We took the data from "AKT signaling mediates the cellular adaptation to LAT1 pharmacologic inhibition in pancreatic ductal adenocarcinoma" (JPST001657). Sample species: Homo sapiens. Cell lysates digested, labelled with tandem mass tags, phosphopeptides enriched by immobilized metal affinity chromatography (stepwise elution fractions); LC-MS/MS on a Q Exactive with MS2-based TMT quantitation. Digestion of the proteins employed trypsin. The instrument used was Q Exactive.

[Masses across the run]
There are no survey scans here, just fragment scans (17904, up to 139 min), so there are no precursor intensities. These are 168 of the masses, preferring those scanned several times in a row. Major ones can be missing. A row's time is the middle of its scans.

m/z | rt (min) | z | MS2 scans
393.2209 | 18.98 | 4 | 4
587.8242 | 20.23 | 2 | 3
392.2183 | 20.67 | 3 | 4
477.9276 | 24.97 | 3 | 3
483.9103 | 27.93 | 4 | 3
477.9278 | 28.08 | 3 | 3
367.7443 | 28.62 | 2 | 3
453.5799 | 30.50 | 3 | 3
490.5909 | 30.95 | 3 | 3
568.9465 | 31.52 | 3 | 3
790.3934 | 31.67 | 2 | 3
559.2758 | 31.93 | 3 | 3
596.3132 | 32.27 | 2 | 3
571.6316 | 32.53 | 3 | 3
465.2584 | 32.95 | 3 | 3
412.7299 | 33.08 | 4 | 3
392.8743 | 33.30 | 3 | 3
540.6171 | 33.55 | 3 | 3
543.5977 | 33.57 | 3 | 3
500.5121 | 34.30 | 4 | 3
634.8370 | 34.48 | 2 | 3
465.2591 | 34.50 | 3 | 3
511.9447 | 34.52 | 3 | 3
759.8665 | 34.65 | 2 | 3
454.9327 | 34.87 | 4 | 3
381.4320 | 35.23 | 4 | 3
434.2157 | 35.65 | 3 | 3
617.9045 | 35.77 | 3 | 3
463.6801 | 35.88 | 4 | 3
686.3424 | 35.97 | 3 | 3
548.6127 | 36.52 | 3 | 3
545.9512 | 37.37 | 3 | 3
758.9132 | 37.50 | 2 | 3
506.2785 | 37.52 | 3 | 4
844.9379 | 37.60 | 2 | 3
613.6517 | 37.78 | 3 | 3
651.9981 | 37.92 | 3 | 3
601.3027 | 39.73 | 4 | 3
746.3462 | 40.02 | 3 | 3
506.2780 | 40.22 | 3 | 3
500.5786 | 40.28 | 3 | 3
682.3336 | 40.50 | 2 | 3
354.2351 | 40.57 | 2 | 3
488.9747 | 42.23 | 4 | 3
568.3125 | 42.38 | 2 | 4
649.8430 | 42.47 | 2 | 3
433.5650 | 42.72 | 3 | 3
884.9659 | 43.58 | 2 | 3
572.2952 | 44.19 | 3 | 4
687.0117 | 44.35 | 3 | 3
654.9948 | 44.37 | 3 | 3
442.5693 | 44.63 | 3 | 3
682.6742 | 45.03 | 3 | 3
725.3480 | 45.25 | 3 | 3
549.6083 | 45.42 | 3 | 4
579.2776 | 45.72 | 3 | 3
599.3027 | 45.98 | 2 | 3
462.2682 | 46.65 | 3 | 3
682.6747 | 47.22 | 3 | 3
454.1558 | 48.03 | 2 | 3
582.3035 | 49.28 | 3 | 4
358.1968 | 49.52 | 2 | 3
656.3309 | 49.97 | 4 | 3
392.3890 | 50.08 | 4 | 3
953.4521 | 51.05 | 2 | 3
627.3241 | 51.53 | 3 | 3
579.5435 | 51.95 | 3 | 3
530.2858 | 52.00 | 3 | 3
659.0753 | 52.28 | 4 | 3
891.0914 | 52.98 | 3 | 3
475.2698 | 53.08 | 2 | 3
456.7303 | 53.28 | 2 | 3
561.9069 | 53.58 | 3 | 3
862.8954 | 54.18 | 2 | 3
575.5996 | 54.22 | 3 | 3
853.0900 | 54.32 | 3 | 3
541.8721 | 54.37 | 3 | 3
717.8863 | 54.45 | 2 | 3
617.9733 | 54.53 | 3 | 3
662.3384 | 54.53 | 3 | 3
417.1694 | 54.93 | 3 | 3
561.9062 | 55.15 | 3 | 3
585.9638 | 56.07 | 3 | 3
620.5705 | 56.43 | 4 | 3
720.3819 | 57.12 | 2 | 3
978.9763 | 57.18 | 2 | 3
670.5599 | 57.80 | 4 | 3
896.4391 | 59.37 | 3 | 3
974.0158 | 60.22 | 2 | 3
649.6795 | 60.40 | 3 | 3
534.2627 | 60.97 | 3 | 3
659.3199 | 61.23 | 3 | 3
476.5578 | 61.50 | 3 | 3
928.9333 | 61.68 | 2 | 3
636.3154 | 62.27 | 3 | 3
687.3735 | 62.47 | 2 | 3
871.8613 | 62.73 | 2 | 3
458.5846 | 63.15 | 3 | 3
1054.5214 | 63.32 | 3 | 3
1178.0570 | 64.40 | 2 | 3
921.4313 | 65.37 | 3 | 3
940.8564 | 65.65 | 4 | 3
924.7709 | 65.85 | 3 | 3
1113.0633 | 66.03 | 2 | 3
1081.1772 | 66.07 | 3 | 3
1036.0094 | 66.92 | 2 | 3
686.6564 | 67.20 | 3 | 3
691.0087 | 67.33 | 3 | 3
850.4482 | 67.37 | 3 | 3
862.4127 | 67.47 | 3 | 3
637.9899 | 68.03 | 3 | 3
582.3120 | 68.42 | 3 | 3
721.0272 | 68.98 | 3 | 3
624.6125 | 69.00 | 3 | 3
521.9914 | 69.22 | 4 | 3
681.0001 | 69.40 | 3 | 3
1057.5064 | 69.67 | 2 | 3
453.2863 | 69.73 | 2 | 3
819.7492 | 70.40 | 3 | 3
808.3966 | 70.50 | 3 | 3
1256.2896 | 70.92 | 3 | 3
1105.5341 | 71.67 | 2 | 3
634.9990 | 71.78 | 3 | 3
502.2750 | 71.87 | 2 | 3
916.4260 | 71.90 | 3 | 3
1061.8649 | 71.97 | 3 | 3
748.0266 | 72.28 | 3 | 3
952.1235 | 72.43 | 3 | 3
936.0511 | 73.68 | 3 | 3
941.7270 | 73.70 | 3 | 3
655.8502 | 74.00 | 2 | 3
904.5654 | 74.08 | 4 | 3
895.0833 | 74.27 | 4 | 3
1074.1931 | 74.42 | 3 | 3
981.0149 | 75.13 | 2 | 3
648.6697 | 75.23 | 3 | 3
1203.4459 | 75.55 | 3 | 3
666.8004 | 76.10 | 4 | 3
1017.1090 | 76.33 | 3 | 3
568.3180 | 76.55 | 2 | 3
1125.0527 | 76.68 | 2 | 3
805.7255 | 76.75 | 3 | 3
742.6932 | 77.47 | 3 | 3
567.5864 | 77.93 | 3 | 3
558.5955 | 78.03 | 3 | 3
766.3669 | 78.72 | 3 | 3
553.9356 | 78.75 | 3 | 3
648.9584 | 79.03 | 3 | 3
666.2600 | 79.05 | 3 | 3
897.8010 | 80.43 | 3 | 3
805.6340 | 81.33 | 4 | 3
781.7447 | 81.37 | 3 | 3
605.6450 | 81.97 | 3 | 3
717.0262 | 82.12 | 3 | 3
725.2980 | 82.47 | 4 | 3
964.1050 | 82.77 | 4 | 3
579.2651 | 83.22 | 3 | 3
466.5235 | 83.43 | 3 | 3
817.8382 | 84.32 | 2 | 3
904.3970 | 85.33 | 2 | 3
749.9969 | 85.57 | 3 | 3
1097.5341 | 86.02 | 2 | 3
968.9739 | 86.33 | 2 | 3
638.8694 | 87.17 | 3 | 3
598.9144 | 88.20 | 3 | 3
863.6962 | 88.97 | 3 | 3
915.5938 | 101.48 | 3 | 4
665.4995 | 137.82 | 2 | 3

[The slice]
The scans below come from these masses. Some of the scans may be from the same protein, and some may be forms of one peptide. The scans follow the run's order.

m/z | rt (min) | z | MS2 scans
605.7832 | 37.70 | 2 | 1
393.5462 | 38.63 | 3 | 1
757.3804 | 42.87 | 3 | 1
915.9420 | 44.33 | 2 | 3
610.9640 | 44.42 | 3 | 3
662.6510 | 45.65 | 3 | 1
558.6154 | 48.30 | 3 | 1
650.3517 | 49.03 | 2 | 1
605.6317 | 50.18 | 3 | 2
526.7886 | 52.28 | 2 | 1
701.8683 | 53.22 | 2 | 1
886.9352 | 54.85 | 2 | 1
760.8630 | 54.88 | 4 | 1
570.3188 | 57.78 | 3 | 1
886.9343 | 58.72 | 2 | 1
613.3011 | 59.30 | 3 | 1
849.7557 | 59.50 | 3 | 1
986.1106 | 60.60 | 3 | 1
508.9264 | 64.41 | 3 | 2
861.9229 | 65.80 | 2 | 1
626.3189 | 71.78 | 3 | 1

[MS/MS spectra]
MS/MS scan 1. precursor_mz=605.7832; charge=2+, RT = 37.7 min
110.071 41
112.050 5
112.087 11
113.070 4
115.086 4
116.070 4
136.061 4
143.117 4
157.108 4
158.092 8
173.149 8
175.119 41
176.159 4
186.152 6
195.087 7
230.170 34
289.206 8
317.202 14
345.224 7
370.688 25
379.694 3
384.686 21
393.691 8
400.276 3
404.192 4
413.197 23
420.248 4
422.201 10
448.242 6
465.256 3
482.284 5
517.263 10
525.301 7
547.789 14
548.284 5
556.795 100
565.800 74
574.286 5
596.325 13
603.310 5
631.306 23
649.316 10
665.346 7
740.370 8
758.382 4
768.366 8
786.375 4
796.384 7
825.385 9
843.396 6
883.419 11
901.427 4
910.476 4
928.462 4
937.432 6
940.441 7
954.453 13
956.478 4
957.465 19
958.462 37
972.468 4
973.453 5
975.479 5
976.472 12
Explained peaks: 175.119 = y1, 345.224 = y3, 482.284 = y4, 596.325 = y6, 317.202 = b1, 448.242 = b2, 157.108 = y1-H2O, 158.092 = y1-NH3, 465.256 = y4-NH3, 665.346 = y7-H3PO4, 796.384 = y8-H3PO4, 517.263 = b3-H3PO4, 574.286 = b4-H3PO4, 631.306 = b5-H3PO4, 768.366 = b6-H3PO4, 384.686 = b6-H3PO4++, 825.385 = b7-H3PO4, 413.197 = b7-H3PO4++, 289.206 = a1, 420.248 = a2, 556.795 = prec-H3PO4++, 195.087 = internal GH, 110.071 = H immonium, 112.087 = R-NH3 immonium, 230.170 = tag ion
Rank 1: [TMT6plex]-SMS[Phospho]GGHGLR [99%]
From: Tuberin (TSC2, P49815)

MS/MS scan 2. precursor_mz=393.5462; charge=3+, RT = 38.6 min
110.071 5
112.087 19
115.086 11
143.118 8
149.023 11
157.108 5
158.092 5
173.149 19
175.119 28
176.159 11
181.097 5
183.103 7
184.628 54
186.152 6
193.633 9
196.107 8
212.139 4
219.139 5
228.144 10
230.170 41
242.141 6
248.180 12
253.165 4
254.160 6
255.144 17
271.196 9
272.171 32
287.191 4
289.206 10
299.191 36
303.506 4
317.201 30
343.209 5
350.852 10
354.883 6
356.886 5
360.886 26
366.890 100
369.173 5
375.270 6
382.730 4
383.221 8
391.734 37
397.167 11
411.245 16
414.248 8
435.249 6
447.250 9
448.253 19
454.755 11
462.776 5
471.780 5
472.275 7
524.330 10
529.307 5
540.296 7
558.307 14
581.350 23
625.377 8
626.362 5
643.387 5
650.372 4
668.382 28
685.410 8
Explained peaks: 175.119 = y1, 272.171 = y2, 685.410 = y6, 343.209 = y6++, 391.734 = y7++, 397.167 = b1, 157.108 = y1-H2O, 158.092 = y1-NH3, 254.160 = y2-H2O, 255.144 = y2-NH3, 411.245 = y3-NH3, 524.330 = y4-NH3, 581.350 = y5-NH3, 668.382 = y6-NH3, 382.730 = y7-H2O++, 383.221 = y7-NH3++, 540.296 = b4-H3PO4, 369.173 = a1, 360.886 = prec-H3PO4+++, 414.248 = internal SGLR, 112.087 = R-NH3 immonium, 230.170 = tag ion
Rank 1: [TMT6plex]-S[Phospho]PSGLRPR [99%]
From: Tuberin (TSC2, P49815)

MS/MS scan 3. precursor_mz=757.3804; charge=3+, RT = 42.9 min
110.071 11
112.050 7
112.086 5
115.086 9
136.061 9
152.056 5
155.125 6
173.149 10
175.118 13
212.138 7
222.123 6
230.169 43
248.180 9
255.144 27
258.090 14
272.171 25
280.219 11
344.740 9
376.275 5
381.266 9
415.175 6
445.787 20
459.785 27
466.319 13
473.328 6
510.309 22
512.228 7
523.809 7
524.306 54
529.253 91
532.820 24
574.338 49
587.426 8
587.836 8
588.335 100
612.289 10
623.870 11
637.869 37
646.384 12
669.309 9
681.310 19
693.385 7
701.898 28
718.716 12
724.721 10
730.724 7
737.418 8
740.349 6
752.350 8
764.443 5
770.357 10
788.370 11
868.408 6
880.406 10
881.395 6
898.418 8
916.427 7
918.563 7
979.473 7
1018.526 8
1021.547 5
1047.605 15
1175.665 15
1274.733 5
Explained peaks: 175.118 = y1, 272.171 = y2, 529.253 = y4, 587.426 = b1, 344.740 = b2++, 918.563 = b4, 459.785 = b4++, 1047.605 = b5, 524.306 = b5++, 1175.665 = b6, 588.335 = b6++, 1274.733 = b7, 637.869 = b7++, 701.898 = b8++, 737.418 = b9++, 255.144 = y2-NH3, 415.175 = y3-NH3, 512.228 = y4-NH3, 612.289 = y5-H3PO4, 770.357 = y7-H3PO4, 898.418 = y8-H3PO4, 693.385 = b8-NH3++, 724.721 = prec-H3PO4+++, 258.090 = internal PC[Carbamidomethyl], 112.086 = R-NH3 immonium, 230.169 = tag ion
Rank 1: [TMT6plex]-K[TMT6plex]TTEEQVQAST[Phospho]PC[Carbamidomethyl]PR [95%]
From: Ribosome biogenesis protein BOP1 (BOP1, Q14137)

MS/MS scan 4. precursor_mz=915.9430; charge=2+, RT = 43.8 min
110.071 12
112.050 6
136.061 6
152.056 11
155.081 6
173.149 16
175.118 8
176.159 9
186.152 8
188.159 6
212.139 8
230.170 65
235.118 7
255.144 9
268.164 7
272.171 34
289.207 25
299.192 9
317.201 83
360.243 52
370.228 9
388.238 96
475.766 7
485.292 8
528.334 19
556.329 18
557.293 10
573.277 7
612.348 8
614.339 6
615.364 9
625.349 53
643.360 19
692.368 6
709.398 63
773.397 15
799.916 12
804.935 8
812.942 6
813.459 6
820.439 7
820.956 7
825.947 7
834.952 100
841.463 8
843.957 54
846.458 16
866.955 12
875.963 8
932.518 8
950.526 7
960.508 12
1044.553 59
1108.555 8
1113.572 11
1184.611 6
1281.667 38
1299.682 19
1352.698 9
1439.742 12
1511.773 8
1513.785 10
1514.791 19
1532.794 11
Explained peaks: 175.118 = y1, 272.171 = y2, 773.397 = y7, 317.201 = b1, 388.238 = b2, 485.292 = b3, 556.329 = b4, 643.360 = b5, 255.144 = y2-NH3, 612.348 = y6-CH4SO, 709.398 = y7-CH4SO, 846.458 = y8-CH4SO, 370.228 = b2-H2O, 625.349 = b5-H2O, 960.508 = b8-H3PO4, 614.339 = b11-H3PO4++, 289.207 = a1, 360.243 = a2, 528.334 = a4, 615.364 = a5, 866.955 = prec-H3PO4++, 268.164 = internal PGL, 110.071 = H immonium, 230.170 = tag ion
Rank 1: [TMT6plex]-SAPASPT[Phospho]HPGLM[Oxidation]SPR [55%]; else [TMT6plex]-SAPAS[Phospho]PTHPGLM[Oxidation]SPR [40%]
Too few site-determining ions to place the modification firmly.
From: Forkhead box protein K1 (FOXK1, P85037)

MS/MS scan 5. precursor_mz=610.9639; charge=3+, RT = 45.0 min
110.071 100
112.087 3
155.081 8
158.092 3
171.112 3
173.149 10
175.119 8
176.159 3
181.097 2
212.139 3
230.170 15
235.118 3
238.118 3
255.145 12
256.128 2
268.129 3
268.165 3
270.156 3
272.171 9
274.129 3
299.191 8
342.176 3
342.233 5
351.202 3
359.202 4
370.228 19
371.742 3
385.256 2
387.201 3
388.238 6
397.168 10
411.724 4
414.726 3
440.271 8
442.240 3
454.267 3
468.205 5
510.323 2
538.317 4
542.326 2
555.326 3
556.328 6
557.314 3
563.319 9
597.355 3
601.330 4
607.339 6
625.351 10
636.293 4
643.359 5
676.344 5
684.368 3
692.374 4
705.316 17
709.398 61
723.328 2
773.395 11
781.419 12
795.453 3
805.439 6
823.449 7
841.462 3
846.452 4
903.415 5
Explained peaks: 175.119 = y1, 272.171 = y2, 359.202 = y3, 676.344 = y6, 773.395 = y7, 387.201 = y7++, 397.168 = b1, 468.205 = b2, 636.293 = b4, 723.328 = b5, 158.092 = y1-NH3, 255.145 = y2-NH3, 342.176 = y3-NH3, 442.240 = y4-CH4SO, 555.326 = y5-CH4SO, 709.398 = y7-CH4SO, 846.452 = y8-CH4SO, 370.228 = b2-H3PO4, 538.317 = b4-H3PO4, 625.351 = b5-H3PO4, 705.316 = b5-H2O, 823.449 = b7-H3PO4, 903.415 = b7-H2O, 155.081 = internal PG, 171.112 = internal GL, 235.118 = internal HP, 238.118 = internal PAS-H2O, 256.128 = internal PAS, 268.165 = internal PGL, 110.071 = H immonium, 112.087 = R-NH3 immonium, 230.170 = tag ion
Rank 1: [TMT6plex]-S[Phospho]APASPTHPGLM[Oxidation]SPR [98%]
From: Forkhead box protein K1 (FOXK1, P85037)

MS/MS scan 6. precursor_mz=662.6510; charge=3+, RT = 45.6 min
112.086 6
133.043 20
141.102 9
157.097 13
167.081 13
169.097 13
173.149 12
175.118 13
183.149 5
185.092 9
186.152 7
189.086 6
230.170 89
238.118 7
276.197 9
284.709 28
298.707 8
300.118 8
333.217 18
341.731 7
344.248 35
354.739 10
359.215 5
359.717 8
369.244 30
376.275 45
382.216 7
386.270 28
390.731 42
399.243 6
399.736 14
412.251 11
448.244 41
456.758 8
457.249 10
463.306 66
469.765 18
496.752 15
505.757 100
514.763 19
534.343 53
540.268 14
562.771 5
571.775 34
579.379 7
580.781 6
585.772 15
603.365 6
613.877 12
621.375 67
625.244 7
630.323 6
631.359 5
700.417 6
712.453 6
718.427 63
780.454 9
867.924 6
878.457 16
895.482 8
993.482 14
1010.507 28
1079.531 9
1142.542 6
Explained peaks: 376.275 = y1, 463.306 = y2, 534.343 = y3, 621.375 = y4, 718.427 = y5, 359.717 = y5++, 878.457 = y6, 993.482 = y7, 386.270 = b1, 298.707 = b3++, 603.365 = y4-H2O, 700.417 = y5-H2O, 579.379 = b3-NH3, 333.217 = b4-H3PO4++, 780.454 = b5-H3PO4, 390.731 = b5-H3PO4++, 895.482 = b6-H3PO4, 448.244 = b6-H3PO4++, 1010.507 = b7-H3PO4, 505.757 = b7-H3PO4++, 585.772 = b8-H3PO4++, 157.097 = internal PS-CO, 167.081 = internal PS-H2O, 185.092 = internal PS, 112.086 = R-NH3 immonium, 133.043 = C(cam) immonium, 230.170 = tag ion
Rank 1: [TMT6plex]-RPIS[Phospho]DDDC[Carbamidomethyl]PSASK[TMT6plex] [99%]
From: E3 ubiquitin-protein ligase UHRF2 (UHRF2, Q96PU4)

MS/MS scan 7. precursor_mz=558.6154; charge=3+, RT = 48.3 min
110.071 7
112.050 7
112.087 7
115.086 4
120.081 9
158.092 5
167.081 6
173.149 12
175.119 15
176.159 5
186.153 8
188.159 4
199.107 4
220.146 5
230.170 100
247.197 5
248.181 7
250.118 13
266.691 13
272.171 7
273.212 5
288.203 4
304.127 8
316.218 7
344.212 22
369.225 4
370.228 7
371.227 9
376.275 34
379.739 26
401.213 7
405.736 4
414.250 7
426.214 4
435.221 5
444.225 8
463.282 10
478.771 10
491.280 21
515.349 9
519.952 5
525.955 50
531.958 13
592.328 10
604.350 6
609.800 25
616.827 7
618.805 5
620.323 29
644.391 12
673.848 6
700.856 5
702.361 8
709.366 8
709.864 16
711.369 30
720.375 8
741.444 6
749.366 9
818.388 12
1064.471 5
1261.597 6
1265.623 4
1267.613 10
Explained peaks: 376.275 = y1, 266.691 = y2++, 379.739 = y4++, 344.212 = b1, 491.280 = b2, 620.323 = b3, 749.366 = b4, 515.349 = y2-NH3, 644.391 = y3-NH3, 741.444 = y4-NH3, 371.227 = y4-NH3++, 414.250 = y5-H3PO4++, 478.771 = y6-H3PO4++, 616.827 = y8-H3PO4++, 818.388 = b5-H3PO4, 316.218 = a1, 463.282 = a2, 592.328 = a3, 525.955 = prec-H3PO4+++, 112.087 = R-NH3 immonium, 120.081 = F immonium, 230.170 = tag ion
Rank 1: [TMT6plex]-NFEES[Phospho]PERK[TMT6plex] [99%]
From: Protein lin-54 homolog (LIN54, Q6MZP7)

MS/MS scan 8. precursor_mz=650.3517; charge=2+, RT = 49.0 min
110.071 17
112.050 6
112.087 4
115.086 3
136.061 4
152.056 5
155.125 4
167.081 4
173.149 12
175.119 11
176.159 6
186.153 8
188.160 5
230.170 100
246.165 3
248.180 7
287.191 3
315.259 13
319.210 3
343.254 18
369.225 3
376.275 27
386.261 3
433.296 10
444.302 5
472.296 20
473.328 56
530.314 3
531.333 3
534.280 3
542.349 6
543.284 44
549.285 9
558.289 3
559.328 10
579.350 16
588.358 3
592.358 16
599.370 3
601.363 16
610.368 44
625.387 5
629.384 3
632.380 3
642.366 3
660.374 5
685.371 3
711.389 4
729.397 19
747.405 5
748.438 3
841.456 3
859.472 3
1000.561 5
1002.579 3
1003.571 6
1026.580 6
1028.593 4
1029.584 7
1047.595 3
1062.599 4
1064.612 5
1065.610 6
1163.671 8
Explained peaks: 376.275 = y1, 473.328 = y2, 343.254 = b1, 472.296 = b2, 559.328 = b3, 660.374 = b4, 542.349 = y3-H3PO4, 859.472 = y6-H3PO4, 642.366 = b4-H2O, 729.397 = b5-H3PO4, 315.259 = a1, 444.302 = a2, 531.333 = a3, 632.380 = a4, 601.363 = prec-H3PO4++, 230.170 = tag ion
Rank 1: [TMT6plex]-LESTS[Phospho]PK[TMT6plex] [90%]; else [TMT6plex]-IESTS[Phospho]PK[TMT6plex] [10%]
I/L variants: identical fragment masses.
From: Protein ENL (MLLT1, Q03111) (or a close relative)

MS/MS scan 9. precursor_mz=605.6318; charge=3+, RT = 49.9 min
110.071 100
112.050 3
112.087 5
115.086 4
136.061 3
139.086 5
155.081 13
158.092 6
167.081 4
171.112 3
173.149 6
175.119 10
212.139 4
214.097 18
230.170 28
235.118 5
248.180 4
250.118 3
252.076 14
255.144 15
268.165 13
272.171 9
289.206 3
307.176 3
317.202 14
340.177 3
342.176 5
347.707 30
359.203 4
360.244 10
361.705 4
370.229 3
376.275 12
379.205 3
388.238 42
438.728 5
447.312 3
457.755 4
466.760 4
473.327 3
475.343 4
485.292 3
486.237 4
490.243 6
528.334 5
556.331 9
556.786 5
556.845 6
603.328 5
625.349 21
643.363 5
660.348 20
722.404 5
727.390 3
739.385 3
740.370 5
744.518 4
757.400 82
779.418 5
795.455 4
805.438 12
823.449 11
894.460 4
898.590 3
Relative to scan 5, the neutral mass is about 16.00 Da lighter. Recurring here: that scan's y1, y2 and y3. Moved by the same mass, divided by the ion's charge: that scan's y6 to 660.348, y7 to 757.400, y7++ to 379.205.
Explained peaks: 175.119 = y1, 272.171 = y2, 359.203 = y3, 490.243 = y4, 603.328 = y5, 660.348 = y6, 757.400 = y7, 379.205 = y7++, 894.460 = y8, 317.202 = b1, 388.238 = b2, 485.292 = b3, 556.331 = b4, 158.092 = y1-NH3, 255.144 = y2-NH3, 342.176 = y3-NH3, 739.385 = y7-H2O, 740.370 = y7-NH3, 438.728 = y8-H2O++, 370.229 = b2-H2O, 625.349 = b5-H3PO4, 722.404 = b6-H3PO4, 823.449 = b7-H3PO4, 289.206 = a1, 360.244 = a2, 528.334 = a4, 155.081 = internal PG, 171.112 = internal GL, 235.118 = internal HP, 268.165 = internal PGL, 486.237 = internal PGLMS, 110.071 = H immonium, 112.087 = R-NH3 immonium, 230.170 = tag ion
Rank 1: [TMT6plex]-SAPAS[Phospho]PTHPGLMSPR [80%]; else [TMT6plex]-SAPASPT[Phospho]HPGLMSPR [15%]
Too few site-determining ions to place the modification firmly.
From: Forkhead box protein K1 (FOXK1, P85037)

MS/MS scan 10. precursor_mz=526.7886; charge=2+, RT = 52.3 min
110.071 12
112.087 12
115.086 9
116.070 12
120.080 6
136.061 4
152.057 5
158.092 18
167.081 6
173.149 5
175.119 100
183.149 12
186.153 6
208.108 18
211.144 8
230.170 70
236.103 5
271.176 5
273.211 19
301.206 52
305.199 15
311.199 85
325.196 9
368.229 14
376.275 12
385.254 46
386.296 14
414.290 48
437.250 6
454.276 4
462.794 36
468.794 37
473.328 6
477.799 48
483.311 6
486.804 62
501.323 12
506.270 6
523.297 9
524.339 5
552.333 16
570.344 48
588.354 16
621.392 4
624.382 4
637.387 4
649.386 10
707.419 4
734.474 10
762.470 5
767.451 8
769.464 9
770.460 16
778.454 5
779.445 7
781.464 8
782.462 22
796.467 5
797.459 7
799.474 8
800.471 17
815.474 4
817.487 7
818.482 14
Explained peaks: -
Rank 1: no reliable match

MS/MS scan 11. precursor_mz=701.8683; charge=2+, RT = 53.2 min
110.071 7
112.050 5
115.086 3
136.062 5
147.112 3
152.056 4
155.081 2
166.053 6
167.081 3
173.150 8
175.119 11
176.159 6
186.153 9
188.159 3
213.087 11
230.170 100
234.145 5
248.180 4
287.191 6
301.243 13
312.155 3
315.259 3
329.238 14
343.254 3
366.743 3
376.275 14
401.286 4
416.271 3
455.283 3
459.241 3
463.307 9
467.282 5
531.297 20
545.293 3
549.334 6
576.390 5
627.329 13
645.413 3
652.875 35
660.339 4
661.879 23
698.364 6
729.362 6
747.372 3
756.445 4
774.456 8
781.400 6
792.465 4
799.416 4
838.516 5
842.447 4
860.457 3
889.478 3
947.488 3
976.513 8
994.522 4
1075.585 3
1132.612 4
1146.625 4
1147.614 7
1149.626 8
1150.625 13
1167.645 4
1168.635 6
Explained peaks: 376.275 = y1, 463.307 = y2, 576.390 = y3, 329.238 = b1, 416.271 = b2, 531.297 = b3, 660.339 = b4, 645.413 = y4-H3PO4, 774.456 = y5-H3PO4, 889.478 = y6-H3PO4, 976.513 = y7-H3PO4, 729.362 = b5-H3PO4, 842.447 = b6-H3PO4, 301.243 = a1, 652.875 = prec-H3PO4++, 230.170 = tag ion
Rank 1: [TMT6plex]-VSDES[Phospho]LSK[TMT6plex] [95%]
From: Sodium-dependent phosphate transporter 2 (SLC20A2, Q08357)

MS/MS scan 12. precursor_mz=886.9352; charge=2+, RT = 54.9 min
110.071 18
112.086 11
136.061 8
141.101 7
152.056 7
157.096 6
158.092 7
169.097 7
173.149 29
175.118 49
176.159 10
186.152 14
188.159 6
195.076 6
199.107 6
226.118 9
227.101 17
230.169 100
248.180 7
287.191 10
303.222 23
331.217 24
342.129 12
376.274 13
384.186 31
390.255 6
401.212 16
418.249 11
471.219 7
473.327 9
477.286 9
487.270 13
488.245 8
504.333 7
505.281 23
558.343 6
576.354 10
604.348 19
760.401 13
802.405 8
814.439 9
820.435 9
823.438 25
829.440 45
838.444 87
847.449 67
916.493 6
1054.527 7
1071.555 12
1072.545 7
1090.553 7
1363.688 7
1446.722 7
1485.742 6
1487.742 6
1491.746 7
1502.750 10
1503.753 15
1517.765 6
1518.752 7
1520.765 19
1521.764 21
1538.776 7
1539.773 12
Explained peaks: 175.118 = y1, 401.212 = y3, 488.245 = y4, 802.405 = y7, 331.217 = b1, 418.249 = b2, 505.281 = b3, 604.348 = b4, 158.092 = y1-NH3, 384.186 = y3-NH3, 471.219 = y4-NH3, 487.270 = b3-H2O, 760.401 = b6-H3PO4, 303.222 = a1, 390.255 = a2, 477.286 = a3, 576.354 = a4, 112.086 = R-NH3 immonium, 230.169 = tag ion
Rank 1: [TMT6plex]-TSSVSS[Phospho]ISQVSPER [50%]; else [TMT6plex]-TSSVS[Phospho]SISQVSPER [45%]
Too few site-determining ions to place the modification firmly.
From: Phosphatidylinositol 4-kinase alpha (PI4KA, P42356)

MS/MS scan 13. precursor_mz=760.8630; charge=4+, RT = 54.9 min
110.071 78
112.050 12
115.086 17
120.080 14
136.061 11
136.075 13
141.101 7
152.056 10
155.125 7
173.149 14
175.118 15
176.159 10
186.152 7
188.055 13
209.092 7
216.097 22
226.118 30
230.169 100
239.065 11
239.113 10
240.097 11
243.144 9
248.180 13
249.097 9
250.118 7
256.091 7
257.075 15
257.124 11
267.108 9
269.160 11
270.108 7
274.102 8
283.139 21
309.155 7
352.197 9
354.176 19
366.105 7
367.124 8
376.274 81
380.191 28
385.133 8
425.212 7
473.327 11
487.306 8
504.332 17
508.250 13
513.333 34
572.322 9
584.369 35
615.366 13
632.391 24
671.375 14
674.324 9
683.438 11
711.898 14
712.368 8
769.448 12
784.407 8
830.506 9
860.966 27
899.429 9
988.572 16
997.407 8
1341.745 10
Explained peaks: 376.274 = y1, 504.332 = y2, 632.391 = y3, 769.448 = y4, 997.407 = b6, 487.306 = y2-NH3, 615.366 = y3-NH3, 784.407 = b5-H3PO4, 899.429 = b6-H3PO4, 110.071 = H immonium, 230.169 = tag ion
Rank 1: [TMT6plex]-S[Phospho]QEIDDHQHEMSVLQNAHQQK[TMT6plex] [90%]
From: Thyroid receptor-interacting protein 11 (TRIP11, Q15643)

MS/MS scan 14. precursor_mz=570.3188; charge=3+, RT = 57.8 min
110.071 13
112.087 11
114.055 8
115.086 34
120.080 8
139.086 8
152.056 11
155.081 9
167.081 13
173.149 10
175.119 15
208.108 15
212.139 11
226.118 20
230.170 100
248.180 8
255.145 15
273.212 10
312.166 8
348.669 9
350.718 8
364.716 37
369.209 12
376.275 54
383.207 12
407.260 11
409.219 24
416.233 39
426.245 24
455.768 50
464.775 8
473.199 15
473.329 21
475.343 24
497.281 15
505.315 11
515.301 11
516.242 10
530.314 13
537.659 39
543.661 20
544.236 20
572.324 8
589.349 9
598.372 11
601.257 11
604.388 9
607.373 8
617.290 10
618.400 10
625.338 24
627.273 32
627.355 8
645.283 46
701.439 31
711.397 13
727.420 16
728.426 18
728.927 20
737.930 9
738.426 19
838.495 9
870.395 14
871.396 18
Explained peaks: 376.275 = y1, 475.343 = y2, 604.388 = y3, 701.439 = y4, 416.233 = b2, 515.301 = b3, 572.324 = b4, 728.426 = b5, 364.716 = b5++, 598.372 = y9-H3PO4++, 711.397 = b5-NH3, 455.768 = b7-H3PO4++, 273.212 = a1, 537.659 = prec-H3PO4+++, 112.087 = R-NH3 immonium, 230.170 = tag ion
Rank 1: [TMT6plex]-ADVGRLS[Phospho]PEVK[TMT6plex] [99%]
From: Tuberin (TSC2, P49815)

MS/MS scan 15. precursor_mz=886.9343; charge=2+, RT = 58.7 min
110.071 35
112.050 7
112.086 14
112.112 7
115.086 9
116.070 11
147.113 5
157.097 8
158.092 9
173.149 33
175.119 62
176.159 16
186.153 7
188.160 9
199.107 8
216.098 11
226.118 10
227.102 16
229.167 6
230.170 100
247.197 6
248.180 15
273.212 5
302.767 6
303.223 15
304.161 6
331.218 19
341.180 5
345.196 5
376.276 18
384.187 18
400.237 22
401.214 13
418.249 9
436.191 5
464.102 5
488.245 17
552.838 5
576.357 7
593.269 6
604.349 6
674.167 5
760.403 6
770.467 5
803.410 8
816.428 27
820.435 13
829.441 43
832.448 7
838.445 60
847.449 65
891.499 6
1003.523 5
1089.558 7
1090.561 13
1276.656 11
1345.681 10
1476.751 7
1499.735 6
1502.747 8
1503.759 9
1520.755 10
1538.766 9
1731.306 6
Explained peaks: 175.119 = y1, 304.161 = y2, 401.214 = y3, 488.245 = y4, 331.218 = b1, 418.249 = b2, 604.349 = b4, 891.499 = b7, 158.092 = y1-NH3, 384.187 = y3-NH3, 400.237 = b2-H2O, 760.403 = b6-H2O, 303.223 = a1, 576.357 = a4, 112.086 = R-NH3 immonium, 230.170 = tag ion
Rank 1: [TMT6plex]-TSSVSSIS[Phospho]QVSPER [40%]; else [TMT6plex]-TSSVS[Phospho]SISQVSPER [30%]; else [TMT6plex]-TSS[Phospho]VSSISQVSPER [15%]; else [TMT6plex]-TSSVSS[Phospho]ISQVSPER [10%]
Too few site-determining ions to place the modification firmly.
From: Phosphatidylinositol 4-kinase alpha (PI4KA, P42356)

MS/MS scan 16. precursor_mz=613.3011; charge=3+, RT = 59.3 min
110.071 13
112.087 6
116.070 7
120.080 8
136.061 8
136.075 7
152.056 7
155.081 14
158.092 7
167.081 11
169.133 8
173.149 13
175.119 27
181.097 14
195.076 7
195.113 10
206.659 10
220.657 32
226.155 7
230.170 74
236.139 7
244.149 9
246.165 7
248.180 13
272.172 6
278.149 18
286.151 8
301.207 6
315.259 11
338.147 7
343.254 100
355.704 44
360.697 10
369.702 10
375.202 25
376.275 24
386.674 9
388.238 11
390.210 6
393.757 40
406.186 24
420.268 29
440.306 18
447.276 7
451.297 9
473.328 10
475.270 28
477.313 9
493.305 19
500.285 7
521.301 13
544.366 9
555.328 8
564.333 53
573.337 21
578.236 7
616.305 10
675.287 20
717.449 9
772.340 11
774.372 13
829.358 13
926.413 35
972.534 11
Explained peaks: 175.119 = y1, 406.186 = y3, 578.236 = y5, 675.287 = y6, 338.147 = y6++, 772.340 = y7, 386.674 = y7++, 829.358 = y8, 926.413 = y9, 343.254 = b1, 440.306 = b2, 158.092 = y1-NH3, 717.449 = b5-H3PO4, 315.259 = a1, 112.087 = R-NH3 immonium, 230.170 = tag ion
Rank 1: [TMT6plex]-LPPPT[Phospho]PPGPPGDAC[Carbamidomethyl]R [99%]
From: Protein lin-37 homolog (LIN37, Q96GY3)

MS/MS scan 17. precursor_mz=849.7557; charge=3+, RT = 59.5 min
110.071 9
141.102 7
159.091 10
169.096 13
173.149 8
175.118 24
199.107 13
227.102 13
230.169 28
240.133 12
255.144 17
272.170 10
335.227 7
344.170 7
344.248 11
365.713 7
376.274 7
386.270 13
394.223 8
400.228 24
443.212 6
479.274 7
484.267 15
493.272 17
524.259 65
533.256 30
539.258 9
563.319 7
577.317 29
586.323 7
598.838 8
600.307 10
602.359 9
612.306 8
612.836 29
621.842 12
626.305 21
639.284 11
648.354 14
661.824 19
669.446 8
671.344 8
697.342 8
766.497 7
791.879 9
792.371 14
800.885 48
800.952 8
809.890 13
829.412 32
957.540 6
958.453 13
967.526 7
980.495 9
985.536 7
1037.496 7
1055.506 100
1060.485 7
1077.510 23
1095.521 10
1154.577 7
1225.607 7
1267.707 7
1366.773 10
Explained peaks: 175.118 = y1, 272.170 = y2, 400.228 = y4, 600.307 = y6, 671.344 = y7, 829.412 = y9, 958.453 = y10, 1055.506 = y11, 1154.577 = y12, 1225.607 = y13, 386.270 = b1, 443.212 = b5++, 626.305 = b9++, 661.824 = b10++, 697.342 = b11++, 255.144 = y2-NH3, 1037.496 = y11-H2O, 602.359 = b3-H3PO4, 365.713 = b4-H3PO4++, 394.223 = b5-H3PO4++, 985.536 = b7-H3PO4, 493.272 = b7-H3PO4++, 533.256 = b7-H2O++, 577.317 = b9-H3PO4++, 612.836 = b10-H3PO4++, 648.354 = b11-H3PO4++, 141.102 = internal PA-CO, 169.096 = internal PA, 199.107 = internal PT, 227.102 = internal PE, 240.133 = internal PAA, 230.169 = tag ion
Rank 1: [TMT6plex]-RFS[Phospho]QGPTPAAAVPEGTAAEGAPR [98%]
From: tRNA-dihydrouridine(47) synthase [NAD(P)(+)]-like (DUS3L, Q96G46)

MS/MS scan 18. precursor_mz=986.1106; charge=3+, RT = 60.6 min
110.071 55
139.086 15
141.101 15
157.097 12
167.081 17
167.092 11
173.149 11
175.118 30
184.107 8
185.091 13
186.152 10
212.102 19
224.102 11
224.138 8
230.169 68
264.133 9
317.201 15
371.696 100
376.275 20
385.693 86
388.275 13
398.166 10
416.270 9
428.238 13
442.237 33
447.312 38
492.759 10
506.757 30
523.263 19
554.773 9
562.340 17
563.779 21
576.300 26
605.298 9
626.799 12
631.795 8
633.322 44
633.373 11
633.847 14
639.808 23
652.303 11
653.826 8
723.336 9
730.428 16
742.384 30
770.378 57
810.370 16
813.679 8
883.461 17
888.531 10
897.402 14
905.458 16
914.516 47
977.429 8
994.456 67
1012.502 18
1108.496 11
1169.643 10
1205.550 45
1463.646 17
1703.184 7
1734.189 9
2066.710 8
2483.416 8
Explained peaks: 175.118 = y1, 523.263 = y4, 652.303 = y5, 723.336 = y6, 810.370 = y7, 897.402 = y8, 994.456 = y9, 1108.496 = y10, 1205.550 = y11, 1463.646 = y14, 317.201 = b1, 416.270 = b2, 576.300 = b3, 633.322 = b4, 770.378 = b5, 385.693 = b5++, 883.461 = b6, 442.237 = b6++, 1012.502 = b7, 506.757 = b7++, 563.779 = b8++, 977.429 = y9-NH3, 554.773 = b8-H2O++, 605.298 = b9-H3PO4++, 388.275 = a2, 742.384 = a5, 157.097 = internal VG, 167.081 = internal SP-H2O, 184.107 = internal PN-CO, 185.091 = internal SP, 212.102 = internal PN, 110.071 = H immonium, 230.169 = tag ion
Rank 1: [TMT6plex]-SVC[Carbamidomethyl]GHLENT[Phospho]SVGNSPNPSSAENSFR [85%]; else [TMT6plex]-SVC[Carbamidomethyl]GHLENTS[Phospho]VGNSPNPSSAENSFR [15%]
Too few site-determining ions to place the modification firmly.
From: GRAM domain-containing protein 2B (GRAMD2B, Q96HH9)

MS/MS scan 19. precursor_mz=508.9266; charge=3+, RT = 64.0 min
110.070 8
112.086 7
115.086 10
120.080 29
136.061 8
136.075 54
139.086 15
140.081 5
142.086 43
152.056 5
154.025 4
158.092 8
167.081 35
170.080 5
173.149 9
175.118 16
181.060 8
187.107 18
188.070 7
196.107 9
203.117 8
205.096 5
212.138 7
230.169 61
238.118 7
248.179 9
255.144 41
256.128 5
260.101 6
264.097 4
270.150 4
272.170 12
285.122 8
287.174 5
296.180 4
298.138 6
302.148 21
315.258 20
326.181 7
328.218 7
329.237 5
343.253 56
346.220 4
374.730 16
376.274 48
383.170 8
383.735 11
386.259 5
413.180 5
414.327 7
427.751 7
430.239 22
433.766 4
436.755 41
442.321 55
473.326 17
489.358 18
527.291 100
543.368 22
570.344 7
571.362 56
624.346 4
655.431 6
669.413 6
Explained peaks: 175.118 = y1, 272.170 = y2, 430.239 = y4, 527.291 = y5, 624.346 = y6, 343.253 = b1, 442.321 = b2, 571.362 = b3, 158.092 = y1-NH3, 255.144 = y2-NH3, 326.181 = y3-NH3, 315.258 = a1, 414.327 = a2, 543.368 = a3, 238.118 = internal PSA-H2O, 256.128 = internal PSA, 112.086 = R-NH3 immonium, 136.075 = Y immonium, 230.169 = tag ion
Rank 1: [TMT6plex]-IVEYS[Phospho]PPSAPR [90%]; else [TMT6plex]-IVEY[Phospho]SPPSAPR [10%]
Too few site-determining ions to place the modification firmly.
From: Bromodomain-containing protein 1 (BRD1, O95696)

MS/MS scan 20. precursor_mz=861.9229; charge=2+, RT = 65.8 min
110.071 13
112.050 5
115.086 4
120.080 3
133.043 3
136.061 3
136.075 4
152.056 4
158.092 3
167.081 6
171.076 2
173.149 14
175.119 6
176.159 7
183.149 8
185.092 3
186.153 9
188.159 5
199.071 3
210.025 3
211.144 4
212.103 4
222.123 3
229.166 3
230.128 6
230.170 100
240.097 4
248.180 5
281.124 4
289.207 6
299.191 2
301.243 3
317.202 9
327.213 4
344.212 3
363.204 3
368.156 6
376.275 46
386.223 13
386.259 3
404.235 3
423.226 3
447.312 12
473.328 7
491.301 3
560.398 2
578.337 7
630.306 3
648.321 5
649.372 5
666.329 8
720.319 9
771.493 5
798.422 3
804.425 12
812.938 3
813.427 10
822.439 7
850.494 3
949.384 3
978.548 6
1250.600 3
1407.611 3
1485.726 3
Explained peaks: 376.275 = y1, 491.301 = y2, 578.337 = y3, 649.372 = y4, 317.202 = b1, 404.235 = b2, 666.329 = b4, 386.223 = b2-H2O, 648.321 = b4-H2O, 289.207 = a1, 812.938 = prec-H3PO4++, 120.080 = F immonium, 230.170 = tag ion
Rank 1: [TMT6plex]-SSFDGAS[Phospho]LASDK[TMT6plex] [98%]
From: GRAM domain-containing protein 2B (GRAMD2B, Q96HH9)

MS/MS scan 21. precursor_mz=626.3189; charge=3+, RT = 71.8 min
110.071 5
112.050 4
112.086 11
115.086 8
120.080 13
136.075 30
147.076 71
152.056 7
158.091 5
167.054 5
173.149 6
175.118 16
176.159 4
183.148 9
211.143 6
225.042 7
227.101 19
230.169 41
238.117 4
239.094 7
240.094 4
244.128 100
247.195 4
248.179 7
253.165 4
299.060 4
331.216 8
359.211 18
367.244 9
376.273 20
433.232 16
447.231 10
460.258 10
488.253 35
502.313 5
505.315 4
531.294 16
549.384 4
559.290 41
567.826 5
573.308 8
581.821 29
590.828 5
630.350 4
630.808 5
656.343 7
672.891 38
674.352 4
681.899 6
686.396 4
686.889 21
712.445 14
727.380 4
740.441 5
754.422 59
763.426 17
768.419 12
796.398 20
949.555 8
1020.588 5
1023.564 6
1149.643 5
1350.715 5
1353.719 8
Explained peaks: 147.076 = y1, 244.128 = y2, 359.211 = b1, 488.253 = b2, 559.290 = b3, 656.343 = b4, 727.380 = b5, 630.808 = b9++, 227.101 = y2-NH3, 796.398 = b6-H3PO4, 581.821 = b9-H3PO4++, 630.350 = b10-H3PO4++, 686.889 = b11-H3PO4++, 768.419 = b12-H3PO4++, 331.216 = a1, 460.258 = a2, 531.294 = a3, 183.148 = internal PL-CO, 211.143 = internal PL, 367.244 = internal PLR, 740.441 = internal PLRPLY, 112.086 = R-NH3 immonium, 136.075 = Y immonium, 230.169 = tag ion
Rank 1: [TMT6plex]-EEAPAS[Phospho]PLRPLYPQ [99%]
From: Forkhead box protein K1 (FOXK1, P85037)

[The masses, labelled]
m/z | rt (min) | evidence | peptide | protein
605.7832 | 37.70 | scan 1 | [TMT6plex]-SMS[Phospho]GGHGLR | TSC2
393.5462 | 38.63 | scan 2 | [TMT6plex]-S[Phospho]PSGLRPR | TSC2
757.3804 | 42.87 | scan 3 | [TMT6plex]-K[TMT6plex]TTEEQVQAST[Phospho]PC[Carbamidomethyl]PR | BOP1
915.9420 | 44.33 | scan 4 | [TMT6plex]-SAPASPT[Phospho]HPGLM[Oxidation]SPR (site uncertain) | FOXK1
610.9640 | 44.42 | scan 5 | [TMT6plex]-S[Phospho]APASPTHPGLM[Oxidation]SPR | FOXK1
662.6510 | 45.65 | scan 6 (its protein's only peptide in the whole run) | [TMT6plex]-RPIS[Phospho]DDDC[Carbamidomethyl]PSASK[TMT6plex] | UHRF2 (rests on one peptide)
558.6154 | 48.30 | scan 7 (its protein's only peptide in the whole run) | [TMT6plex]-NFEES[Phospho]PERK[TMT6plex] | LIN54 (rests on one peptide)
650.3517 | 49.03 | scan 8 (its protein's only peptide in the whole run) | [TMT6plex]-LESTS[Phospho]PK[TMT6plex] | MLLT1 (or a close relative) (rests on one peptide)
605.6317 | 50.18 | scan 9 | [TMT6plex]-SAPAS[Phospho]PTHPGLMSPR (site uncertain) | FOXK1
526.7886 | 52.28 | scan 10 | unlabelled | -
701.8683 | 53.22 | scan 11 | [TMT6plex]-VSDES[Phospho]LSK[TMT6plex] | SLC20A2
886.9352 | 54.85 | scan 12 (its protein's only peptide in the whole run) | [TMT6plex]-TSSVSS[Phospho]ISQVSPER (site uncertain) | PI4KA (rests on one peptide)
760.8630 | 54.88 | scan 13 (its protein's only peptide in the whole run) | [TMT6plex]-S[Phospho]QEIDDHQHEMSVLQNAHQQK[TMT6plex] | TRIP11 (rests on one peptide)
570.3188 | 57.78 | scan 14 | [TMT6plex]-ADVGRLS[Phospho]PEVK[TMT6plex] | TSC2
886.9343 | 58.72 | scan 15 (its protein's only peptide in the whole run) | [TMT6plex]-TSSVSSIS[Phospho]QVSPER (site uncertain) | PI4KA (rests on one peptide)
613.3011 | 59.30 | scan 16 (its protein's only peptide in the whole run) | [TMT6plex]-LPPPT[Phospho]PPGPPGDAC[Carbamidomethyl]R | LIN37 (rests on one peptide)
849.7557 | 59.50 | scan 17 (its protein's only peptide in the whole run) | [TMT6plex]-RFS[Phospho]QGPTPAAAVPEGTAAEGAPR | DUS3L (rests on one peptide)
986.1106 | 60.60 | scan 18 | [TMT6plex]-SVC[Carbamidomethyl]GHLENT[Phospho]SVGNSPNPSSAENSFR (site uncertain) | GRAMD2B
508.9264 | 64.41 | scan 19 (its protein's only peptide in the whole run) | [TMT6plex]-IVEYS[Phospho]PPSAPR (site uncertain) | BRD1 (rests on one peptide)
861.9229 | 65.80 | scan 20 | [TMT6plex]-SSFDGAS[Phospho]LASDK[TMT6plex] | GRAMD2B
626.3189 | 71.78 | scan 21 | [TMT6plex]-EEAPAS[Phospho]PLRPLYPQ | FOXK1

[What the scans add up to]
- Scans 1, 2 and 14: 3 peptides of Tuberin (TSC2, P49815). These scans cover residues 1130-1138, 1405-1415 and 1452-1459 of its 1807 residues.
- Scans 4, 5, 9 and 21: 2 peptides of Forkhead box protein K1 (FOXK1, P85037). These scans cover residues 208-221 and 416-430 of its 733 residues.
- Scans 18 and 20: 2 peptides of GRAM domain-containing protein 2B (GRAMD2B, Q96HH9). These scans cover residues 71-82 and 212-236 of its 432 residues.